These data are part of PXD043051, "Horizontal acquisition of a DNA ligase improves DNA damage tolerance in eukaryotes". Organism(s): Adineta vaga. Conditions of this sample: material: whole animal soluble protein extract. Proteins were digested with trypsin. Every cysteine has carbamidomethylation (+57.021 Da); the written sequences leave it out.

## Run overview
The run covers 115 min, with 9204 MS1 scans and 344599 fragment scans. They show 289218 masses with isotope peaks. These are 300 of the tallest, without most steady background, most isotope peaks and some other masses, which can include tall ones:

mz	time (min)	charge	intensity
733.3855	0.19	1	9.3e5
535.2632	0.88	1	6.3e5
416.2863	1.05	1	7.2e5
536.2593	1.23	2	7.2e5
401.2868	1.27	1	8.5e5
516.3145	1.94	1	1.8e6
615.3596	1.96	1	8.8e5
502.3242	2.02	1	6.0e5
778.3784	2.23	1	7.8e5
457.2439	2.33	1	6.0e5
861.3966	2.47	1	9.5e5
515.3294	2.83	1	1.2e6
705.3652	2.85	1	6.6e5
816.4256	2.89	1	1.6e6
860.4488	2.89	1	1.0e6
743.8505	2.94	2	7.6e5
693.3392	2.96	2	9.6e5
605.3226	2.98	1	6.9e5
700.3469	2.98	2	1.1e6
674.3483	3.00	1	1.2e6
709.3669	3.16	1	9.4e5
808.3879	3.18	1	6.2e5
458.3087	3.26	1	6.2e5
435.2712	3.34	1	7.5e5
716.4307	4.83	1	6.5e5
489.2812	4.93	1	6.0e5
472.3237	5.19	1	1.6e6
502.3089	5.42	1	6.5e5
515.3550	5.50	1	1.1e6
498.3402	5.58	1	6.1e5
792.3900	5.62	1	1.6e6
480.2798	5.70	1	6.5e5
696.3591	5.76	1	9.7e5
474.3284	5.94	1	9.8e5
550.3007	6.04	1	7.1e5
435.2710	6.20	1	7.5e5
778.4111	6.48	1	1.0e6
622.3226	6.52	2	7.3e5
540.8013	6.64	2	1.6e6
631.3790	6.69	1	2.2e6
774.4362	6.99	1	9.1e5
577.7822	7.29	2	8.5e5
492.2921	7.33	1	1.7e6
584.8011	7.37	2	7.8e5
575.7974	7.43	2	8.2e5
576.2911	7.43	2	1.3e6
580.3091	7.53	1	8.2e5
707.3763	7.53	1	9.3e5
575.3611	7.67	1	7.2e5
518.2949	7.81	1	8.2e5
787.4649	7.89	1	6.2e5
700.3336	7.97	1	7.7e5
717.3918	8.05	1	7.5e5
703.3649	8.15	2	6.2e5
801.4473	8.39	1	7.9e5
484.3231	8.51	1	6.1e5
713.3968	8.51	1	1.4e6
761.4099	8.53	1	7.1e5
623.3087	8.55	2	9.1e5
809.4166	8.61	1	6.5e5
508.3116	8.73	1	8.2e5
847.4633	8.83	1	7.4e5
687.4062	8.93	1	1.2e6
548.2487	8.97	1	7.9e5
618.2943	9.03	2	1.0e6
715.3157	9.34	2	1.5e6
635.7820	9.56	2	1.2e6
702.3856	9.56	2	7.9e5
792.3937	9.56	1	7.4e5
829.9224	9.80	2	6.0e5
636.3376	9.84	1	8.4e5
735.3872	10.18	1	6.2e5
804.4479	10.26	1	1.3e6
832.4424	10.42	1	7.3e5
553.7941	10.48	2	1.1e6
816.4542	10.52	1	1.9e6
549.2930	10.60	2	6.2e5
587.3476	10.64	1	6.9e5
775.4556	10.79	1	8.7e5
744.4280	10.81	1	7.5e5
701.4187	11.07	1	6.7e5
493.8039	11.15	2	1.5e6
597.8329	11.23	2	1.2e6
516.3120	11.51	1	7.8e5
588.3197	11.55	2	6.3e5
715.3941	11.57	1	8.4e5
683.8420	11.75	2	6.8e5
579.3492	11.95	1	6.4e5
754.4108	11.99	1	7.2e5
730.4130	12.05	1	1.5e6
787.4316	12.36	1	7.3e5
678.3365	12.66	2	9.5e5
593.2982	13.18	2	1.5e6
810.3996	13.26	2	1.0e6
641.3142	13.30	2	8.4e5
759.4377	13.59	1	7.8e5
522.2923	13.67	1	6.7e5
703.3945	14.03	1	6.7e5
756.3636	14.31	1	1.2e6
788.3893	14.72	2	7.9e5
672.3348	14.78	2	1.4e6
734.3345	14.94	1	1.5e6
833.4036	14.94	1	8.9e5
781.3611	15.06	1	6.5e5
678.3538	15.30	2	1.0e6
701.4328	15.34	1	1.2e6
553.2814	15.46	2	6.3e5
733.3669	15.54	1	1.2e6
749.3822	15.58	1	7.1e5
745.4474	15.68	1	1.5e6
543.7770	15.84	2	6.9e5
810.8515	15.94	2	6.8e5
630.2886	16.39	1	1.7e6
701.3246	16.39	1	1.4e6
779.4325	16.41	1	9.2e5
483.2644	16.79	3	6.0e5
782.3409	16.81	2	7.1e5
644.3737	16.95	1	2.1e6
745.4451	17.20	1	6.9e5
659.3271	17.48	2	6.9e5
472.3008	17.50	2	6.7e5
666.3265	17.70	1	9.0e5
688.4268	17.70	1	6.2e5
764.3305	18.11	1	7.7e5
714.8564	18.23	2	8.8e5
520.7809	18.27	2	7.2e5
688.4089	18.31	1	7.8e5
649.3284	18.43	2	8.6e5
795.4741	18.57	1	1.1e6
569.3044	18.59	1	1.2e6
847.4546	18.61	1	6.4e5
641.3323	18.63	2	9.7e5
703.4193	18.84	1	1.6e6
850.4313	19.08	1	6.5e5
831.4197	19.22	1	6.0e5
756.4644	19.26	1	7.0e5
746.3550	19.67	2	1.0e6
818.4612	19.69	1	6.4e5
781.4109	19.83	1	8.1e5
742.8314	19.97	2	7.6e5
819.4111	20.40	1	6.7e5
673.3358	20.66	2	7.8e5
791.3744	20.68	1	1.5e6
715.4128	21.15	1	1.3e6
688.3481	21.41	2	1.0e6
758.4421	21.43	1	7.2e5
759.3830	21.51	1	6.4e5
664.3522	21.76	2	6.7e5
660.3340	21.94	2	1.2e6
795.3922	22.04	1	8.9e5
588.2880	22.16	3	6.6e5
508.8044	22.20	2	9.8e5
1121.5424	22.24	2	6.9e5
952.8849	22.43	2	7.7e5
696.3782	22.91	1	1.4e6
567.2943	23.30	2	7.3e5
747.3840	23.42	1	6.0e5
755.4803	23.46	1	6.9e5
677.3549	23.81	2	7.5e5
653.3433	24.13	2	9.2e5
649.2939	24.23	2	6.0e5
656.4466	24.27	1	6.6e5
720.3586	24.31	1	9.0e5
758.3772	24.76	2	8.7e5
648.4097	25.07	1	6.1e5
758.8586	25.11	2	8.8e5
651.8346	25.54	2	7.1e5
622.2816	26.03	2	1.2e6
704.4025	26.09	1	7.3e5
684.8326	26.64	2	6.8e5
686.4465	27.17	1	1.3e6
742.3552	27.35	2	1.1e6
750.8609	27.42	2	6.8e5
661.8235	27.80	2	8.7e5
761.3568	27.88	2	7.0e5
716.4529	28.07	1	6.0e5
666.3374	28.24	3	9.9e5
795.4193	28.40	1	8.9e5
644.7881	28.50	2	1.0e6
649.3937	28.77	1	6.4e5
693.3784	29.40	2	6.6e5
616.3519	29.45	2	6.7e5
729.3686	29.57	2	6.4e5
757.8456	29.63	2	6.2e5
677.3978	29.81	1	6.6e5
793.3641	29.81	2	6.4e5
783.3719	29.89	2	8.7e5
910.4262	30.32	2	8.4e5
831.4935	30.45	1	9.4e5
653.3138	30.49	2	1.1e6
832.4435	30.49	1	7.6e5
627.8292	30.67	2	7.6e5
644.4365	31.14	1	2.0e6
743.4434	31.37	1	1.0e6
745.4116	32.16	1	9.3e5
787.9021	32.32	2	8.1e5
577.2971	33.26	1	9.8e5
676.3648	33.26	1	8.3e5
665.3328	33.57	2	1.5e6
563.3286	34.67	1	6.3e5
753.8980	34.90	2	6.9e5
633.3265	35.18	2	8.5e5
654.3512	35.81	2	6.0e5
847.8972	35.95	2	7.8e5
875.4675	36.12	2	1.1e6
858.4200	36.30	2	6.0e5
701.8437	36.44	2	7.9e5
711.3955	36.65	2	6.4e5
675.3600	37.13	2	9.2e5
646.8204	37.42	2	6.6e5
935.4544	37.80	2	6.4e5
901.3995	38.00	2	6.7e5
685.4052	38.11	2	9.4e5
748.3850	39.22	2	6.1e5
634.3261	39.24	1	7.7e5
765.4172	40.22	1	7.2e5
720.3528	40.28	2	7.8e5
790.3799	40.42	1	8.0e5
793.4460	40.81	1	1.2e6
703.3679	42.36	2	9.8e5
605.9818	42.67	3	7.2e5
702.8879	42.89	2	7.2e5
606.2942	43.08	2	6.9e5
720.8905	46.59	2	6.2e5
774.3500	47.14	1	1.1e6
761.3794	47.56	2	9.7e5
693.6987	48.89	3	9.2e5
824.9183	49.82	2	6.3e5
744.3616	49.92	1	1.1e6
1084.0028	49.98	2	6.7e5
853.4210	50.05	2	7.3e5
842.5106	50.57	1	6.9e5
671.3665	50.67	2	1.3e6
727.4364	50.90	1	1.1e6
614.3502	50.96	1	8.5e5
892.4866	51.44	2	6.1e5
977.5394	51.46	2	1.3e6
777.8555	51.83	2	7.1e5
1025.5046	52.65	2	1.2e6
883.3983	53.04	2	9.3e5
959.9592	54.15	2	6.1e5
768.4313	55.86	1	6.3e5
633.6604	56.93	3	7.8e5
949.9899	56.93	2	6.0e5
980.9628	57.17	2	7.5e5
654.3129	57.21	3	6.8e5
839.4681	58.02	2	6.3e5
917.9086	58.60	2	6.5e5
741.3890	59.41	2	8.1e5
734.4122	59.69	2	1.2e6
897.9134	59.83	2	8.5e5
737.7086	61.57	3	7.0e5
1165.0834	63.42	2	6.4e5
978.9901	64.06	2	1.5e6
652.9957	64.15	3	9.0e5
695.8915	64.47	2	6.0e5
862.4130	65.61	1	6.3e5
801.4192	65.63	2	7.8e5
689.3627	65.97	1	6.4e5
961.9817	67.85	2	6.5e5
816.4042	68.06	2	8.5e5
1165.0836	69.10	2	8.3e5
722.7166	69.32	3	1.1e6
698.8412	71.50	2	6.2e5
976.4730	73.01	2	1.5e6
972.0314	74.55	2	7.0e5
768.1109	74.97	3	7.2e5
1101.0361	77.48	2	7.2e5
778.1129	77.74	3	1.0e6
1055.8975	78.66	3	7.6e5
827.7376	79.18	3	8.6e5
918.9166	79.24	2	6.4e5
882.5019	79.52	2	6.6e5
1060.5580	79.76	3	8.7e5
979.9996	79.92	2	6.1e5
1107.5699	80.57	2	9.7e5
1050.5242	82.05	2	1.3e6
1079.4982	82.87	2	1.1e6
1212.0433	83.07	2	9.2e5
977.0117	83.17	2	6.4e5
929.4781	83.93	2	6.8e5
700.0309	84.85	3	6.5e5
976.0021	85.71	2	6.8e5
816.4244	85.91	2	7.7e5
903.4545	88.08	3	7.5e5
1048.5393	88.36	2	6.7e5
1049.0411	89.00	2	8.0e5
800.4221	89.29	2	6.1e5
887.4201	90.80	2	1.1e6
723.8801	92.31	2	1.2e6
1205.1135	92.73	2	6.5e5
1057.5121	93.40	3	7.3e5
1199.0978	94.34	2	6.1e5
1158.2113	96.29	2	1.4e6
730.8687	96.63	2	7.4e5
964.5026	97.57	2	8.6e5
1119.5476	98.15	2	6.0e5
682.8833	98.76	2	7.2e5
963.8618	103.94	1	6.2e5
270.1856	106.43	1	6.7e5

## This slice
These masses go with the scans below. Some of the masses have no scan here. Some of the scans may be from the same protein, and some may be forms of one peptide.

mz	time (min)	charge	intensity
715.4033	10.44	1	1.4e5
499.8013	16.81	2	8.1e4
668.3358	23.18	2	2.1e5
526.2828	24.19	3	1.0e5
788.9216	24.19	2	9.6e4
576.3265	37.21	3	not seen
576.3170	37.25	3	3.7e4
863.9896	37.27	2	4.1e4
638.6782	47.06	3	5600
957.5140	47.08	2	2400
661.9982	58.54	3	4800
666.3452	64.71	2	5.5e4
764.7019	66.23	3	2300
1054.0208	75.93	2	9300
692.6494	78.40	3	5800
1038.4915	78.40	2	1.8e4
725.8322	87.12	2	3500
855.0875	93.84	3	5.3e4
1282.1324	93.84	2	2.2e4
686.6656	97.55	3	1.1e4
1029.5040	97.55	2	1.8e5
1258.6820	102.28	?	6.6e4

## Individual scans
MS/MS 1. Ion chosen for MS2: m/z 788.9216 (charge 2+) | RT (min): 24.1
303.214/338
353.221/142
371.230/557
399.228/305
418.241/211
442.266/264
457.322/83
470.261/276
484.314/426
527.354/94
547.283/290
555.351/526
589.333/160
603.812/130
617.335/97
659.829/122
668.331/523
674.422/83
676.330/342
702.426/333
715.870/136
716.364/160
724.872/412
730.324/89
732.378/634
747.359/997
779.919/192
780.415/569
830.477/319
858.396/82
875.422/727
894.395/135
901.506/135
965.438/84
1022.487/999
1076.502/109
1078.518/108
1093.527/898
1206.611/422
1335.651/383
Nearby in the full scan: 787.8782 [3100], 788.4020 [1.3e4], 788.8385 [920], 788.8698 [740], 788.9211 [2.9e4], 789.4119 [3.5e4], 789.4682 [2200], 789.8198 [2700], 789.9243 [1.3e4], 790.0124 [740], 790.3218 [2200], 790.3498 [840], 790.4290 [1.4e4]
Ion assignments: none
Shortlist: not identified

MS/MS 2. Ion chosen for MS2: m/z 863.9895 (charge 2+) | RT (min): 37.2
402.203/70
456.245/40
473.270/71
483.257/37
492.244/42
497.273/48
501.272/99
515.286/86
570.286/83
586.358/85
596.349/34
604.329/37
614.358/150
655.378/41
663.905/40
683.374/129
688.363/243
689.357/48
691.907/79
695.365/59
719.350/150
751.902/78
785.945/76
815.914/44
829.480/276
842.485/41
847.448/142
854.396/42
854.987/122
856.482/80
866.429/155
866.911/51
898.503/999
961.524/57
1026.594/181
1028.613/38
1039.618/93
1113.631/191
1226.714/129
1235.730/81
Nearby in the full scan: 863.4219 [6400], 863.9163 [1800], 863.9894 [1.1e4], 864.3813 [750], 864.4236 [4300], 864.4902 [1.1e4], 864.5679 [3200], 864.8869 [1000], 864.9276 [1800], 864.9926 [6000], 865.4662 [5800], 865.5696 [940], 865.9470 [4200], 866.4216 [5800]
Ion assignments:
492.244  y_4
688.363  y_6
898.503  y_8
1026.594  y_9
1113.631  y_10
1226.714  y_11
691.907  y_13(2+)
785.945  y_15(2+)
402.203  b_5
501.272  b_6
614.358  b_7
829.480  b_9
1039.618  b_11
1235.730  b_13
483.257  b_6-H2O
596.349  b_7-H2O
683.374  b_8-H2O
473.270  a_6
586.358  a_7
854.987  p-H2O(2+)
Shortlist:
- VGSTGVLSKPLPVSSE[Methyl]R: 80%
- VGSTGVLSKPLPVSSER[Methyl]: 5%

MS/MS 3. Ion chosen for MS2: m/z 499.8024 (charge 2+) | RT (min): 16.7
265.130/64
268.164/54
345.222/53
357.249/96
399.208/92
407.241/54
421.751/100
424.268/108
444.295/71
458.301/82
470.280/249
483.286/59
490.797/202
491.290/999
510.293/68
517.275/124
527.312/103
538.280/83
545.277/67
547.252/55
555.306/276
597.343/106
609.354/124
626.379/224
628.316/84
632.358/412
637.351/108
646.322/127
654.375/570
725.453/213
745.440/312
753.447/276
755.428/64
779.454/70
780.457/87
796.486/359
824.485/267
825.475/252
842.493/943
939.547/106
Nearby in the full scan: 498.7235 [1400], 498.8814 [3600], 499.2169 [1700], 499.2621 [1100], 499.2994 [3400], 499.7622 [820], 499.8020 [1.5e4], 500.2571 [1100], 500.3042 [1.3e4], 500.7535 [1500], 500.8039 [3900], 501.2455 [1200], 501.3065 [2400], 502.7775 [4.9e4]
Ion assignments:
345.222  y_3
444.295  y_4
632.358  y_6
745.440  y_7
842.493  y_8
421.751  y_8(2+)
424.268  b_4
555.306  b_5
654.375  b_6
753.447  b_7
824.485  b_8
825.475  y_8-NH3
407.241  b_4-NH3
538.280  b_5-NH3
637.351  b_6-NH3
527.312  a_5
626.379  a_6
725.453  a_7
796.486  a_8
490.797  p-H2O(2+)
491.290  p-NH3(2+)
268.164  int. PIG
399.208  int. PIGM
597.343  int. PIGMVV
Shortlist:
- RPIGMVVAR: 99%

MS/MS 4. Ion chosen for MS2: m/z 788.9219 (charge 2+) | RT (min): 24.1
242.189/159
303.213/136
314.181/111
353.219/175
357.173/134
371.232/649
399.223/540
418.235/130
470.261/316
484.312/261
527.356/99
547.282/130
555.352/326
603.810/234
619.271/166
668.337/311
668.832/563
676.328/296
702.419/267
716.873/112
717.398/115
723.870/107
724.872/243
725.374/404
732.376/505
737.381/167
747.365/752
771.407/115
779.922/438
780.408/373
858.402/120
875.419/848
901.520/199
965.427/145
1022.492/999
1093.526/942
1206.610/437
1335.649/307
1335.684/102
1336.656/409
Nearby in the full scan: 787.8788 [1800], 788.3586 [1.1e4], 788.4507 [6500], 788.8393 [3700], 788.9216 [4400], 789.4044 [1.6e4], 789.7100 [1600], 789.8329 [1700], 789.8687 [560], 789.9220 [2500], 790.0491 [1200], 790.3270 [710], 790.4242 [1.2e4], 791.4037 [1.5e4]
Ion assignments: none
Shortlist: unassigned

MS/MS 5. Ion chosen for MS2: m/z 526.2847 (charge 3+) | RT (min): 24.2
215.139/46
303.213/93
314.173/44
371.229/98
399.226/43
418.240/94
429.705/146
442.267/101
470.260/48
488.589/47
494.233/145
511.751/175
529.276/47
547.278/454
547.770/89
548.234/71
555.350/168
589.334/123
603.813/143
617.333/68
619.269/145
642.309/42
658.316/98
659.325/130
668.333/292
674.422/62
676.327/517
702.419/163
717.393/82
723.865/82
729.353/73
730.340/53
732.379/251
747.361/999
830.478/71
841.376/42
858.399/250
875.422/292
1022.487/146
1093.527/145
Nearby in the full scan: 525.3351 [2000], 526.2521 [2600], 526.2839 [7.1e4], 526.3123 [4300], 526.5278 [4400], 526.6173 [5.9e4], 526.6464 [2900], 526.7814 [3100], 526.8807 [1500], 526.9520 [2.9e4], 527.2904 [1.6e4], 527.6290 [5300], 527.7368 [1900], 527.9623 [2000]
Ion assignments: none
Shortlist: no reliable match

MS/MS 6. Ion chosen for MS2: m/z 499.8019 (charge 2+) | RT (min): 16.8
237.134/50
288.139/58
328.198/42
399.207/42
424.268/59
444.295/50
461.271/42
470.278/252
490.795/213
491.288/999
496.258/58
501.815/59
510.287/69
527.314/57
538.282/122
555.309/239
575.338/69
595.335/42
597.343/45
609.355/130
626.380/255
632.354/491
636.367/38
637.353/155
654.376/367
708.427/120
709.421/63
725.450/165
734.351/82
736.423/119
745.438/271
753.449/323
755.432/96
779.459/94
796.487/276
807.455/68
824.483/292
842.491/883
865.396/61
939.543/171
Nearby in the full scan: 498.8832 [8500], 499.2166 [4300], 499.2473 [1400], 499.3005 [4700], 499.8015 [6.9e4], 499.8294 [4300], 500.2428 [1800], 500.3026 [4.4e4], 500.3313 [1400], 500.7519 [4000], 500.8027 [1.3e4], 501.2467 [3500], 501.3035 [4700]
Same precursor as scan 3 and at about the same time. Recurring here: scan 3's b_5, b_6, b_7, b_8, y_4, y_6, y_7 and y_8.
Ion assignments:
444.295  y_4
575.338  y_5
632.354  y_6
745.438  y_7
842.491  y_8
424.268  b_4
555.309  b_5
654.376  b_6
753.449  b_7
824.483  b_8
328.198  y_3-NH3
237.134  b_2-NH3
538.282  b_5-NH3
636.367  b_6-H2O
637.353  b_6-NH3
736.423  b_7-NH3
807.455  b_8-NH3
527.314  a_5
626.380  a_6
725.450  a_7
796.487  a_8
490.795  p-H2O(2+)
491.288  p-NH3(2+)
288.139  int. GMV
399.207  int. PIGM
597.343  int. PIGMVV
Shortlist:
- RPIGMVVAR: 99%

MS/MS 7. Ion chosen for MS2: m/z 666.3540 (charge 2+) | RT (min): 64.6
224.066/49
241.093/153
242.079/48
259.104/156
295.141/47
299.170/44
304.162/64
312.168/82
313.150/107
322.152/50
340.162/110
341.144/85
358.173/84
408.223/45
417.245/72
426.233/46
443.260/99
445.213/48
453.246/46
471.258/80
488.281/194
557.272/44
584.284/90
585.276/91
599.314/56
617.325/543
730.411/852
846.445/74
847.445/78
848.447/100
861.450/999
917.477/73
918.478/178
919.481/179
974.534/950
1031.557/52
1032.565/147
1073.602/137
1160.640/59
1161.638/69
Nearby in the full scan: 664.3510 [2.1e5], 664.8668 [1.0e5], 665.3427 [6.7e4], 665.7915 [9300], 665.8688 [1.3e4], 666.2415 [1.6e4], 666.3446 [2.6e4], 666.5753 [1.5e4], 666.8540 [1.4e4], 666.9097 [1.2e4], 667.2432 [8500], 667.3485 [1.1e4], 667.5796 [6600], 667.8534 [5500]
Ion assignments:
304.162  y_2
417.245  y_3
488.281  y_4
617.325  y_5
730.411  y_6
861.450  y_7
974.534  y_8
1073.602  y_9
1160.640  y_10
259.104  b_3
358.173  b_4
471.258  b_5
599.314  y_5-H2O
241.093  b_3-H2O
242.079  b_3-NH3
340.162  b_4-H2O
341.144  b_4-NH3
453.246  b_5-H2O
584.284  b_6-H2O
585.276  b_6-NH3
443.260  a_5
445.213  int. MIEA
1161.638  y_10 13C
Shortlist:
- GNSVLMIEALER: 99%

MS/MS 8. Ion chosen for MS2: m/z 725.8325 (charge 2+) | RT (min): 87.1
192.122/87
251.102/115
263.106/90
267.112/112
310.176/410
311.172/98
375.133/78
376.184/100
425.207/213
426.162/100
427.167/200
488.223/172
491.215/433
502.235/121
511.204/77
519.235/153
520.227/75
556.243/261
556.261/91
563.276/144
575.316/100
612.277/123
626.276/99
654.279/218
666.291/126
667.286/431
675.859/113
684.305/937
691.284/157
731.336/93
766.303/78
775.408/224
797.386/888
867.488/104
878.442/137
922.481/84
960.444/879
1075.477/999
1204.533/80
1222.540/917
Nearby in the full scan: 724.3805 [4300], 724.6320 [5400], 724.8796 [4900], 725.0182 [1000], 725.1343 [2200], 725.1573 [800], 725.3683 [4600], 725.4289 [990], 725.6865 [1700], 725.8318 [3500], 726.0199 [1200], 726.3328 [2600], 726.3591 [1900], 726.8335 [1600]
Ion assignments:
310.176  y_2
425.207  y_3
556.243  y_4
684.305  y_5
797.386  y_6
960.444  y_7
1075.477  y_8
1222.540  y_9
376.184  b_3
491.215  b_4
654.279  b_5
666.291  y_5-H2O
667.286  y_5-NH3
1204.533  y_9-H2O
375.133  int. QMD
Shortlist:
- DIFDYLQMDYK: 99%

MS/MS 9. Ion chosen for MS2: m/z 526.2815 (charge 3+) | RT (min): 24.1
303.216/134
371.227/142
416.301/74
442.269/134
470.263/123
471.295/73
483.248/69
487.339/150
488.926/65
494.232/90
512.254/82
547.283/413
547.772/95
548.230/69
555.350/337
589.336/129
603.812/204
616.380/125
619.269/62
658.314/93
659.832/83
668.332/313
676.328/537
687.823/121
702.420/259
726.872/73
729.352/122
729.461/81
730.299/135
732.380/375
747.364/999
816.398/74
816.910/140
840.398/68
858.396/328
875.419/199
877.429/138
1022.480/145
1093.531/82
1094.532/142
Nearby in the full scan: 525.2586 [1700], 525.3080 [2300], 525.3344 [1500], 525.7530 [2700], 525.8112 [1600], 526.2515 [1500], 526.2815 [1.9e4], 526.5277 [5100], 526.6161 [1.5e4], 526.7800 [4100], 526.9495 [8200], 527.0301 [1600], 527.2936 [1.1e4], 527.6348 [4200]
Ion assignments: none
Shortlist: no confident match

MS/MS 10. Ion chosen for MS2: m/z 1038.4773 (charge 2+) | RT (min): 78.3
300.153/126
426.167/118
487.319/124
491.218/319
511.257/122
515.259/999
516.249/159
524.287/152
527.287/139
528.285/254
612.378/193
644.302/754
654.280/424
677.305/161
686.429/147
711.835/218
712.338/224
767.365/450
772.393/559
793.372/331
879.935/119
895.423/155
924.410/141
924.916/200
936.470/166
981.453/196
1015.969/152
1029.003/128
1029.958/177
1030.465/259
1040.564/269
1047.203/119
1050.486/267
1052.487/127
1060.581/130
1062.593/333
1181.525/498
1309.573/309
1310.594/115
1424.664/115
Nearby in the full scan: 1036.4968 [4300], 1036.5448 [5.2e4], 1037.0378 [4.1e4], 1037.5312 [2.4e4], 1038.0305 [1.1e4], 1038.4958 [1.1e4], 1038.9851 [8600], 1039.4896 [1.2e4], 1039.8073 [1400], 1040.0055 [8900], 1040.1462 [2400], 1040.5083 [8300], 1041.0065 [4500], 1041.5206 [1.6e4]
Relative to scan 8, the neutral mass is about 625.29 Da heavier. Recurring here: scan 8's b_4 and b_5. Moved by the same mass: scan 8's y_3 to 1050.486 (y_8 here), y_4 to 1181.525 (y_9 here), y_5 to 1309.573 (y_10 here).
Ion assignments:
515.259  y_4
644.302  y_5
772.393  y_6
1050.486  y_8
1181.525  y_9
1309.573  y_10
711.835  y_11(2+)
793.372  y_12(2+)
924.410  y_14(2+)
491.218  b_4
654.280  b_5
767.365  b_6
895.423  b_7
1029.958  p-NH3(2+)
426.167  int. FDY
712.338  y_11(2+) 13C
924.916  y_14(2+) 13C
1030.465  p-NH3(2+) 13C
Shortlist:
- DIFDYLQMDYKEPNER: 99%

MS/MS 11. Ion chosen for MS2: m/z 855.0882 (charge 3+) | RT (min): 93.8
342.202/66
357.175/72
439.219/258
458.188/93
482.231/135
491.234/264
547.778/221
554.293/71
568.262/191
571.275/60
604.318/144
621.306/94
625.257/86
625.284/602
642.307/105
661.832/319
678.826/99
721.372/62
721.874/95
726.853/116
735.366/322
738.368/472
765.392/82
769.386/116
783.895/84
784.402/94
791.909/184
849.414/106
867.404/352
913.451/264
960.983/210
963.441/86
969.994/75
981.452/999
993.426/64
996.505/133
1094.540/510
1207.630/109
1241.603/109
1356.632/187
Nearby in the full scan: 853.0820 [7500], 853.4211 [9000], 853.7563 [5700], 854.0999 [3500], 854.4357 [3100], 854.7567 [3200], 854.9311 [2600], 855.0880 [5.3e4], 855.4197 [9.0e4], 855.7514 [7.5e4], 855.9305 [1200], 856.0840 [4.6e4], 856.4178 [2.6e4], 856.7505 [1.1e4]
Ion assignments:
439.219  y_3
568.262  y_4
625.284  y_5
738.368  y_6
867.404  y_7
1241.603  y_10
621.306  y_10(2+)
1356.632  y_11
554.293  b_5
765.392  b_7
491.234  b_9(2+)
1094.540  b_10
547.778  b_10(2+)
1207.630  b_11
604.318  b_11(2+)
661.832  b_12(2+)
735.366  b_13(2+)
791.909  b_14(2+)
913.451  b_16(2+)
969.994  b_17(2+)
482.231  b_9-H2O(2+)
726.853  b_13-NH3(2+)
960.983  b_17-H2O(2+)
849.414  p-NH3(3+)
342.202  int. LID
357.175  int. LNE
625.257  int. PDNPNS
Shortlist:
- KVPDNPNSELIDFLNELGEYEK: 99%

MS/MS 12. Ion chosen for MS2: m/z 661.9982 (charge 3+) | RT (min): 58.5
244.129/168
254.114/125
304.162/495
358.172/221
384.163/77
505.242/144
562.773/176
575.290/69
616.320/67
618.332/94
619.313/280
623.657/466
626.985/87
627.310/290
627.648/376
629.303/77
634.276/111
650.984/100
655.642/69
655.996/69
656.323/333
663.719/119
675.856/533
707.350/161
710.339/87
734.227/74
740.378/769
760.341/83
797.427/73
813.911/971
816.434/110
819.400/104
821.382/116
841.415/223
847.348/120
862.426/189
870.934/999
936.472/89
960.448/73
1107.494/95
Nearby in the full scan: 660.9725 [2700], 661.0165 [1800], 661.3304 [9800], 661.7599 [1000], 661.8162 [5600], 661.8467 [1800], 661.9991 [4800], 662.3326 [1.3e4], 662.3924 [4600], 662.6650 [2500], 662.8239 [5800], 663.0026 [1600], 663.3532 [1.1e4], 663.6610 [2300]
Ion assignments:
304.162  y_2
575.290  y_4
562.773  y_9(2+)
619.313  y_10(2+)
675.856  y_11(2+)
740.378  y_12(2+)
813.911  y_13(2+)
870.934  y_14(2+)
623.657  y_15(3+)
244.129  b_2
358.172  b_3
505.242  b_4
847.348  y_7-NH3
960.448  y_8-NH3
862.426  y_14-NH3(2+)
655.996  p-H2O(3+)
656.323  p-NH3(3+)
Shortlist:
- DKNFEIIFISSDRDER: 99%

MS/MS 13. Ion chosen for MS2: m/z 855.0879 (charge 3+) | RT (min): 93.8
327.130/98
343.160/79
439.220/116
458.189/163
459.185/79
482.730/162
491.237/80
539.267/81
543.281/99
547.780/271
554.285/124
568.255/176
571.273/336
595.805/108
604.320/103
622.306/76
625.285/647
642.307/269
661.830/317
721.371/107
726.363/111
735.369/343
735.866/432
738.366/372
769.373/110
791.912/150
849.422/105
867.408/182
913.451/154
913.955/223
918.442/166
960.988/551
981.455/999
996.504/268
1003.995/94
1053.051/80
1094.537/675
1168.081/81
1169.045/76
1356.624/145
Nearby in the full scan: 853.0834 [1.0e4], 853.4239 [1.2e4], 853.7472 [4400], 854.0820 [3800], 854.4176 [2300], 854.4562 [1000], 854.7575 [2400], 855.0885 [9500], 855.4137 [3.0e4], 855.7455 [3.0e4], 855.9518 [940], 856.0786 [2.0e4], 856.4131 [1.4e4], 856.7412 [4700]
Same precursor as scan 11 and at about the same time. Recurring here: that scan's b_14(2+), b_16(2+), y_3, y_4, y_5, y_6, y_7 and y_11.
Ion assignments:
439.220  y_3
568.255  y_4
625.285  y_5
738.366  y_6
867.408  y_7
1356.624  y_11
554.285  b_5
981.455  b_9
491.237  b_9(2+)
1094.537  b_10
547.780  b_10(2+)
604.320  b_11(2+)
661.830  b_12(2+)
735.369  b_13(2+)
791.912  b_14(2+)
913.451  b_16(2+)
482.730  b_9-NH3(2+)
539.267  b_10-NH3(2+)
595.805  b_11-NH3(2+)
726.363  b_13-H2O(2+)
960.988  b_17-H2O(2+)
849.422  p-NH3(3+)
327.130  int. PDN
735.866  b_13(2+) 13C
913.955  b_16(2+) 13C
Shortlist:
- KVPDNPNSELIDFLNELGEYEK: 99%

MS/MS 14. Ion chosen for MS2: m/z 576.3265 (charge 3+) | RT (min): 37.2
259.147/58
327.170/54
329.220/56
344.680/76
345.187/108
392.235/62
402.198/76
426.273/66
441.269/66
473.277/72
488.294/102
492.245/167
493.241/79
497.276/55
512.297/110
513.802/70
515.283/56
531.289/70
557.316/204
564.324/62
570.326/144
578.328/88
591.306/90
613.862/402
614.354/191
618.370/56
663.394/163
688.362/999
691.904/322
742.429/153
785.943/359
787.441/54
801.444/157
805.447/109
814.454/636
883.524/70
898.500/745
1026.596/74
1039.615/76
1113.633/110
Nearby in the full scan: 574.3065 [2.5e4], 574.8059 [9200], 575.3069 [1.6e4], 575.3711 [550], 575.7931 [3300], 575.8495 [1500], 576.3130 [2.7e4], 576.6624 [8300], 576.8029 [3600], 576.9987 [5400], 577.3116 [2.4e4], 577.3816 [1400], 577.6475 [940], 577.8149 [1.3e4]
Ion assignments:
492.245  y_4
591.306  y_5
688.362  y_6
344.680  y_6(2+)
801.444  y_7
898.500  y_8
1026.596  y_9
513.802  y_9(2+)
1113.633  y_10
557.316  y_10(2+)
613.862  y_11(2+)
663.394  y_12(2+)
691.904  y_13(2+)
742.429  y_14(2+)
785.943  y_15(2+)
814.454  y_16(2+)
402.198  b_5
614.354  b_7
1039.615  b_11
618.370  b_13(2+)
805.447  y_16-H2O(2+)
327.170  b_4-H2O
570.326  p-H2O(3+)
329.220  int. LSK
426.273  int. LSKP
Shortlist:
- VGSTGVLSKPLPVSSE[Methyl]R: 80%
- VGSTGVLSKPLPVSSER[Methyl]: 5%

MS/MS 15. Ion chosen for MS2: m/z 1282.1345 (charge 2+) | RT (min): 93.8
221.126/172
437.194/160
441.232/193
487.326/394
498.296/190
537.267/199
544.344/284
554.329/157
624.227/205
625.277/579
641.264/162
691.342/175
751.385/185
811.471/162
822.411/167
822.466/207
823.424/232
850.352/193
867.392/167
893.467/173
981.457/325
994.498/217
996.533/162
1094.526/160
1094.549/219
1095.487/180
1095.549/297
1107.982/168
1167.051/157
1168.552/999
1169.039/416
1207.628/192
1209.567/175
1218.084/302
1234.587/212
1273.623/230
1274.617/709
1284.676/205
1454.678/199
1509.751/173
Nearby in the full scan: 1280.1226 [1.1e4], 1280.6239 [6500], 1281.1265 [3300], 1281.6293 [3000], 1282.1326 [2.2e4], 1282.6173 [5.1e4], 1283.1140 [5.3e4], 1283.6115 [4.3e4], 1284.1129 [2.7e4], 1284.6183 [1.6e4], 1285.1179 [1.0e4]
Same neutral mass as scan 11, at another charge and at about the same time. Recurring here: scan 11's b_10, b_11 and y_5.
Ion assignments:
625.277  y_5
1094.526  y_9
1168.552  y_20(2+)
1218.084  y_21(2+)
981.457  b_9
1094.549  b_10
1207.628  b_11
1209.567  y_21-NH3(2+)
537.267  b_5-NH3
1273.623  p-NH3(2+)
1095.549  b_10 13C
Shortlist:
- KVPDNPNSELIDFLNELGEYEK: 90%

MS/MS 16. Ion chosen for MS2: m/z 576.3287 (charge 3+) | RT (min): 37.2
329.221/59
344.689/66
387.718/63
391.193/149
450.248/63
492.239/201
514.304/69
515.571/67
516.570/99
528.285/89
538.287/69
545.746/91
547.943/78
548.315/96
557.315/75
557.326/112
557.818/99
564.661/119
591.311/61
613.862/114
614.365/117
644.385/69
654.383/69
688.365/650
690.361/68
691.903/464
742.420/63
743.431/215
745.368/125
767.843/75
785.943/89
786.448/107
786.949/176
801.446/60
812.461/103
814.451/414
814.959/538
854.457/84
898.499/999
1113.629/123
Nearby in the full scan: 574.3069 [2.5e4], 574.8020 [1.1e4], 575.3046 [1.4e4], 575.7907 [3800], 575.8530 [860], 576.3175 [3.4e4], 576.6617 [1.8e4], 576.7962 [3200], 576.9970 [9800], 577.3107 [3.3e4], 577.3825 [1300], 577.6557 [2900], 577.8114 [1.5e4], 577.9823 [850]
Ion assignments:
492.239  y_4
591.311  y_5
688.365  y_6
344.689  y_6(2+)
801.446  y_7
898.499  y_8
1113.629  y_10
557.315  y_10(2+)
613.862  y_11(2+)
691.903  y_13(2+)
742.420  y_14(2+)
785.943  y_15(2+)
814.451  y_16(2+)
548.315  y_10-H2O(2+)
654.383  y_12-H2O(2+)
812.461  b_9-NH3
329.221  int. LSK
557.818  y_10(2+) 13C
614.365  y_11(2+) 13C
786.448  y_15(2+) 13C
786.949  y_15(2+) 13C2
814.959  y_16(2+) 13C
Shortlist:
- VGSTGVLSKPLPVSSE[Methyl]R: 55%

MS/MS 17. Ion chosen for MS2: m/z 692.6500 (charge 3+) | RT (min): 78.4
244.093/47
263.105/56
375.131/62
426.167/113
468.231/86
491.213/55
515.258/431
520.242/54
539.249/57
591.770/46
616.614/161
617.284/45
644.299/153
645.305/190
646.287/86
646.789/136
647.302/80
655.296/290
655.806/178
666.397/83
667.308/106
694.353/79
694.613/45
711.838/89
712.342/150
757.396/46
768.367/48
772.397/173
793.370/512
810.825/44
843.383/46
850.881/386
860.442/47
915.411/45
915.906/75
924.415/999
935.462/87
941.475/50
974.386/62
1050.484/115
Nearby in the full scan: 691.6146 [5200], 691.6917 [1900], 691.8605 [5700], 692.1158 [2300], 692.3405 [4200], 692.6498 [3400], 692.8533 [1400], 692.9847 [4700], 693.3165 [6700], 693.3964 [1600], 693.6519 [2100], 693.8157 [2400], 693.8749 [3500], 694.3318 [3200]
The same neutral mass as scan 10, at another charge and at about the same time. The peaks in common include scan 10's b_4, y_4, y_5, y_6, y_8, y_11(2+), y_12(2+) and y_14(2+).
Ion assignments:
515.258  y_4
644.299  y_5
772.397  y_6
935.462  y_7
468.231  y_7(2+)
1050.484  y_8
655.296  y_10(2+)
711.838  y_11(2+)
793.370  y_12(2+)
850.881  y_13(2+)
924.415  y_14(2+)
616.614  y_14(3+)
491.213  b_4
646.287  y_10-H2O(2+)
646.789  y_10-NH3(2+)
915.411  y_14-H2O(2+)
915.906  y_14-NH3(2+)
244.093  int. NE
263.105  int. FD
375.131  int. QMD
426.167  int. FDY
520.242  int. DYLQ
539.249  int. IFDY
712.342  y_11(2+) 13C
Shortlist:
- DIFDYLQMDYKEPNER: 99%

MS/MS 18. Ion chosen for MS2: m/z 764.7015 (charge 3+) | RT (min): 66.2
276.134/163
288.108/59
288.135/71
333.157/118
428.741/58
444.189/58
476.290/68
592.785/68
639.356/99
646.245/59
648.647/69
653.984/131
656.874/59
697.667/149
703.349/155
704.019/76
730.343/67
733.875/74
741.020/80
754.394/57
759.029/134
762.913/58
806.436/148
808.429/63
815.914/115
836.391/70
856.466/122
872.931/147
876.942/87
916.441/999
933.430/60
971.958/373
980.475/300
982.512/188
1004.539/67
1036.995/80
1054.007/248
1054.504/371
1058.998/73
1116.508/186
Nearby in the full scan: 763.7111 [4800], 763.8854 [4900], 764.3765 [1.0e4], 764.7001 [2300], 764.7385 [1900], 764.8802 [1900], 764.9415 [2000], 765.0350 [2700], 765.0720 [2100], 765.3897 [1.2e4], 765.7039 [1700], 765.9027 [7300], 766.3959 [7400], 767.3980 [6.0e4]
Ion assignments:
476.290  y_4
639.356  y_5
733.875  y_13(2+)
872.931  y_15(2+)
916.441  y_16(2+)
980.475  y_17(2+)
653.984  y_17(3+)
1054.007  y_18(2+)
741.020  y_19(3+)
333.157  b_3
971.958  y_17-NH3(2+)
444.189  b_4-NH3
646.245  b_6-NH3
703.349  b_13-H2O(2+)
759.029  p-NH3(3+)
276.134  int. FQ
1054.504  y_18(2+) 13C
Shortlist:
- ANFQSDYGAVLEKDDYMVVK: 45%
- ANFQSDYGAVIEKDDYMVVK: 45%

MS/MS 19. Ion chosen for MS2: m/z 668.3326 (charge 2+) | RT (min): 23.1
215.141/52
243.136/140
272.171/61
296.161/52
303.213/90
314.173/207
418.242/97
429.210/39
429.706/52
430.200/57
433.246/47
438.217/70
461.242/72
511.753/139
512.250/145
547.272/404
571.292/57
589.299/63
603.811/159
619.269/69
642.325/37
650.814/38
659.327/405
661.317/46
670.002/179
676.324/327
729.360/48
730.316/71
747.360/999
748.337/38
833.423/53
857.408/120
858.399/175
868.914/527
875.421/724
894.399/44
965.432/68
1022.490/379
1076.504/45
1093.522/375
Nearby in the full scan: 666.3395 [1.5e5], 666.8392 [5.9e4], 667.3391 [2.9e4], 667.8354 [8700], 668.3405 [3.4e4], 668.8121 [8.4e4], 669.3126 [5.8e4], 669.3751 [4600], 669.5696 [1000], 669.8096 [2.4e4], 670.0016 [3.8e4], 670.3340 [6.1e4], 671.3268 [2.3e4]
Ion assignments: none
Shortlist: none found

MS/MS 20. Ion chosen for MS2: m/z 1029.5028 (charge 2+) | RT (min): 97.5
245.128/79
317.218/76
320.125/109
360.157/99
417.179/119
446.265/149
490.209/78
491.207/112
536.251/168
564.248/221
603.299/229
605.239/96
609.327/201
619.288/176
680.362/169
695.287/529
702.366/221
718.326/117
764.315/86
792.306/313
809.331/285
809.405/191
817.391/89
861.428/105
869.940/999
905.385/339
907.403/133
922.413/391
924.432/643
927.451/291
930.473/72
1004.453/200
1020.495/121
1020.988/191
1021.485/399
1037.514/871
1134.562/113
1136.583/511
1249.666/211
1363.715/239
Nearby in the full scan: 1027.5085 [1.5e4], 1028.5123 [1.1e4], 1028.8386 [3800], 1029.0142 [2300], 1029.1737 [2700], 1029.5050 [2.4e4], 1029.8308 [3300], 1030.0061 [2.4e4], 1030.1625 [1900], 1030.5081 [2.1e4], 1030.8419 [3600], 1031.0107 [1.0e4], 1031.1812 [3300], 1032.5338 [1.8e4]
Ion assignments:
317.218  y_3
446.265  y_4
609.327  y_5
680.362  y_6
809.405  y_7
924.432  y_8
1037.514  y_9
1136.583  y_10
1249.666  y_11
1363.715  y_12
869.940  y_15(2+)
927.451  y_16(2+)
320.125  b_3
417.179  b_4
564.248  b_5
695.287  b_6
809.331  b_7
922.413  b_8
1021.485  b_9
1134.562  b_10
907.403  y_8-NH3
861.428  y_15-NH3(2+)
792.306  b_7-NH3
905.385  b_8-NH3
1004.453  b_9-NH3
536.251  a_5
1020.495  p-H2O(2+)
1020.988  p-NH3(2+)
245.128  int. PF
360.157  int. FDP
490.209  int. PFMN
603.299  int. PFMNL
702.366  int. PFMNLV
Shortlist:
- GFDPFMNLVIDEAYEAVK: 99%

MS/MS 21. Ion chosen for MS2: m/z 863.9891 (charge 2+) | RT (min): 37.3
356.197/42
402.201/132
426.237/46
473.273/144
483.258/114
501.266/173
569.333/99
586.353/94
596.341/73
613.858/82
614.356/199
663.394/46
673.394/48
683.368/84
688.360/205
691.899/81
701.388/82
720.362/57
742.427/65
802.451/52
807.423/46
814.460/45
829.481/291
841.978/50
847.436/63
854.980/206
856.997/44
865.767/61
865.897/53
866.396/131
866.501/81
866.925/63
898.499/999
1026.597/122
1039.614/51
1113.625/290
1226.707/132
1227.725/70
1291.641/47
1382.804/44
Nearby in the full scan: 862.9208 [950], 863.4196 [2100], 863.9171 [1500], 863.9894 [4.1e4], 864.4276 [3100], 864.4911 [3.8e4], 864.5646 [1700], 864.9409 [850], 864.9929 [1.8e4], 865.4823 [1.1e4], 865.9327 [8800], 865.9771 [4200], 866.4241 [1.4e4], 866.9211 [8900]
Ion assignments:
688.360  y_6
898.499  y_8
1026.597  y_9
1113.625  y_10
1226.707  y_11
613.858  y_11(2+)
663.394  y_12(2+)
1382.804  y_13
691.899  y_13(2+)
742.427  y_14(2+)
814.460  y_16(2+)
402.201  b_5
501.266  b_6
614.356  b_7
701.388  b_8
829.481  b_9
1039.614  b_11
483.258  b_6-H2O
596.341  b_7-H2O
683.368  b_8-H2O
473.273  a_6
586.353  a_7
854.980  p-H2O(2+)
Shortlist:
- VGSTGVLSKPLPVSSE[Methyl]R: 75%
- VGSTGVLSKPLPVSSER[Methyl]: 5%

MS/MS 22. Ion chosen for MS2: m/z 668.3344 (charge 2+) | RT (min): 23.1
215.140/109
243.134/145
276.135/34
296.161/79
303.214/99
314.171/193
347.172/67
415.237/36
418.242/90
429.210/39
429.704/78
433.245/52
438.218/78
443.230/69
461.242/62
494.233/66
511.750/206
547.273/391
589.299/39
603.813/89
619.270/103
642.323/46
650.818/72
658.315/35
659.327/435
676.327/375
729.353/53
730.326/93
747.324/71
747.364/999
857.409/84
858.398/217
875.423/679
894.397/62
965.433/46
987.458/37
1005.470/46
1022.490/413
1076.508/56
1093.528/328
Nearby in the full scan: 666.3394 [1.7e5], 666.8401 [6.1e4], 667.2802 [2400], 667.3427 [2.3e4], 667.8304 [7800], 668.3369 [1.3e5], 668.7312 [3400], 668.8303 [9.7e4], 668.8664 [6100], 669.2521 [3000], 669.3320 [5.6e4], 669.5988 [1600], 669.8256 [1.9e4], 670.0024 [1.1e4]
Ion assignments: none
Shortlist: no confident match

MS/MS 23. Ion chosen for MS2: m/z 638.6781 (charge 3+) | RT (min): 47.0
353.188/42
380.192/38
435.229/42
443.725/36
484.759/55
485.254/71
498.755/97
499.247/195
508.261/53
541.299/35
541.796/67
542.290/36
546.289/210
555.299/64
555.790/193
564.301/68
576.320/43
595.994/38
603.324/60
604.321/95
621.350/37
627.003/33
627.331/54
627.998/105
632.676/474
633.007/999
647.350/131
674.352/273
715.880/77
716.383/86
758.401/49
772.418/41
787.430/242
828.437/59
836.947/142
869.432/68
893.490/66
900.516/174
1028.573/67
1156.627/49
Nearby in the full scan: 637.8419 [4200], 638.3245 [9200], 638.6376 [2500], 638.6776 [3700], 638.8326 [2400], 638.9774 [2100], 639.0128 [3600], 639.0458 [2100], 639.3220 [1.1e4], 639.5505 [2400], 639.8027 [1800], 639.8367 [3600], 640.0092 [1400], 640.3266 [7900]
Ion assignments:
546.289  y_4
674.352  y_5
787.430  y_6
900.516  y_7
1028.573  y_8
715.880  y_11(2+)
772.418  y_12(2+)
836.947  y_13(2+)
893.490  y_14(2+)
595.994  y_14(3+)
443.725  b_7(2+)
564.301  b_9(2+)
828.437  y_13-NH3(2+)
353.188  b_3-H2O
869.432  b_7-NH3
498.755  b_8-H2O(2+)
499.247  b_8-NH3(2+)
555.299  b_9-H2O(2+)
555.790  b_9-NH3(2+)
632.676  p-H2O(3+)
633.007  p-NH3(3+)
716.383  y_11(2+) 13C
Shortlist:
- QLELQHHQLLQELER: 95%

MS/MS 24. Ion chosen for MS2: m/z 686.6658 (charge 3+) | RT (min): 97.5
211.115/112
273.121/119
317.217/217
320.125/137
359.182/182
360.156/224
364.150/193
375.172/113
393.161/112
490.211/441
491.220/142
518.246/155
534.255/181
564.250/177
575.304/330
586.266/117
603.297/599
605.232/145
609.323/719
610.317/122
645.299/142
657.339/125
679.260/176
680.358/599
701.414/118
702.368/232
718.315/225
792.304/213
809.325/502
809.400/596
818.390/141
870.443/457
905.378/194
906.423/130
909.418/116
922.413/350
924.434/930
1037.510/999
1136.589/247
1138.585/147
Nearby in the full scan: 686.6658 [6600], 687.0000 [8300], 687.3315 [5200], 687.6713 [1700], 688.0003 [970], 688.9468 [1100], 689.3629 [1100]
Same neutral mass as scan 20, in a different charge state and at about the same time. Shared peaks include scan 20's b_8, y_3, y_5, y_6, y_7, y_8, y_9 and y_10.
Ion assignments:
317.217  y_3
609.323  y_5
680.358  y_6
809.400  y_7
924.434  y_8
1037.510  y_9
1136.589  y_10
320.125  b_3
564.250  b_5
809.325  b_7
922.413  b_8
906.423  y_8-H2O
792.304  b_7-NH3
905.378  b_8-NH3
360.156  int. FDP
364.150  int. EAY
393.161  int. FMN
490.211  int. PFMN
603.297  int. PFMNL
702.368  int. PFMNLV
Shortlist:
- GFDPFMNLVIDEAYEAVK: 99%

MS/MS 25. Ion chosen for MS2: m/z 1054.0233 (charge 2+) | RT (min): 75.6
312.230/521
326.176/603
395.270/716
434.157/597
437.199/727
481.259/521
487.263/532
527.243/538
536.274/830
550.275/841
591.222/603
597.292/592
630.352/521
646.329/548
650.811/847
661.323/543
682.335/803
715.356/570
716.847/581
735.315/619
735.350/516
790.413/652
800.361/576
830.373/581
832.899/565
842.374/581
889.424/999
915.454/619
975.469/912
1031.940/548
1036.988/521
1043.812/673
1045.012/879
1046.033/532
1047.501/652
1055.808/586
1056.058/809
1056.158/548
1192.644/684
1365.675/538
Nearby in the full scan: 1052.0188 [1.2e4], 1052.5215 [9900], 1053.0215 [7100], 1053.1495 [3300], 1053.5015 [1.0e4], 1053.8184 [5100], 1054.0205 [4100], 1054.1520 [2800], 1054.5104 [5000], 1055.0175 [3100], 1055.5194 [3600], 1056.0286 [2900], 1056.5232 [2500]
Ion assignments: none
Shortlist: unidentified

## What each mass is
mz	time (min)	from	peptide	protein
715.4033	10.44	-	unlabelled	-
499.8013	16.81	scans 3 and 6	RPIGMVVAR	Small nuclear ribonucleoprotein G (A0A814PUK3)
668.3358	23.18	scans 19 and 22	unlabelled	-
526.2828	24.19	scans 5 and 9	unlabelled	-
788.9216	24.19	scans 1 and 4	unlabelled	-
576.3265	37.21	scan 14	VGSTGVLSKPLPVSSE[Methyl]R (site uncertain)	DNA polymerase (A0A815QP49)
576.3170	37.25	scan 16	VGSTGVLSKPLPVSSE[Methyl]R (uncertain)	DNA polymerase (A0A815QP49), if the peptide is right
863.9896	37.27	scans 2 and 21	VGSTGVLSKPLPVSSE[Methyl]R (site uncertain)	DNA polymerase (A0A815QP49)
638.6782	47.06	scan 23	QLELQHHQLLQELER	Glycerophosphocholine phosphodiesterase GPCPD1 (A0A814FDZ0)
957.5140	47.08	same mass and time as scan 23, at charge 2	QLELQHHQLLQELER	Glycerophosphocholine phosphodiesterase GPCPD1 (A0A814FDZ0)
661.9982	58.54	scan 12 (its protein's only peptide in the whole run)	DKNFEIIFISSDRDER	Thioredoxin domain-containing protein (A0A813TW10) (rests on one peptide)
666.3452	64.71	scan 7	GNSVLMIEALER	Small nuclear ribonucleoprotein G (A0A814PUK3)
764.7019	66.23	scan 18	ANFQSDYGAVLEKDDYMVVK (I or L uncertain)	Glycerophosphocholine phosphodiesterase GPCPD1 (A0A814FDZ0)
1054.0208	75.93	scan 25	unlabelled	-
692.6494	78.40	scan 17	DIFDYLQMDYKEPNER	DNA polymerase (A0A815QP49)
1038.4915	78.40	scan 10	DIFDYLQMDYKEPNER	DNA polymerase (A0A815QP49)
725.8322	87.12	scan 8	DIFDYLQMDYK	DNA polymerase (A0A815QP49)
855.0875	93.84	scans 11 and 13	KVPDNPNSELIDFLNELGEYEK	DNA polymerase (A0A815QP49)
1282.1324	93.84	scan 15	KVPDNPNSELIDFLNELGEYEK	DNA polymerase (A0A815QP49)
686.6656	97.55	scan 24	GFDPFMNLVIDEAYEAVK	Small nuclear ribonucleoprotein G (A0A814PUK3)
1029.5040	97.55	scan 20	GFDPFMNLVIDEAYEAVK	Small nuclear ribonucleoprotein G (A0A814PUK3)
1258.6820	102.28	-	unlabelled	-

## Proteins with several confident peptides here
- Scans 2, 8, 10, 11, 13, 14, 15, 17 and 21: 4 peptides of DNA polymerase (EDS130_LOCUS40469, A0A815QP49, Adineta ricciae). These scans cover residues 6-27 and 297-329 of its 331 residues. Scan 16 may belong here too.
- Scans 3, 6, 7, 20 and 24: 3 peptides of Small nuclear ribonucleoprotein G (VCS650_LOCUS20624, A0A814PUK3, Adineta steineri). These scans cover residues 34-51 and 111-131 of its 133 residues.
- Scans 18 and 23: 2 peptides of Glycerophosphocholine phosphodiesterase GPCPD1 (EDS130_LOCUS3767, A0A814FDZ0, Adineta ricciae). These scans cover residues 222-241 and 733-747 of its 793 residues.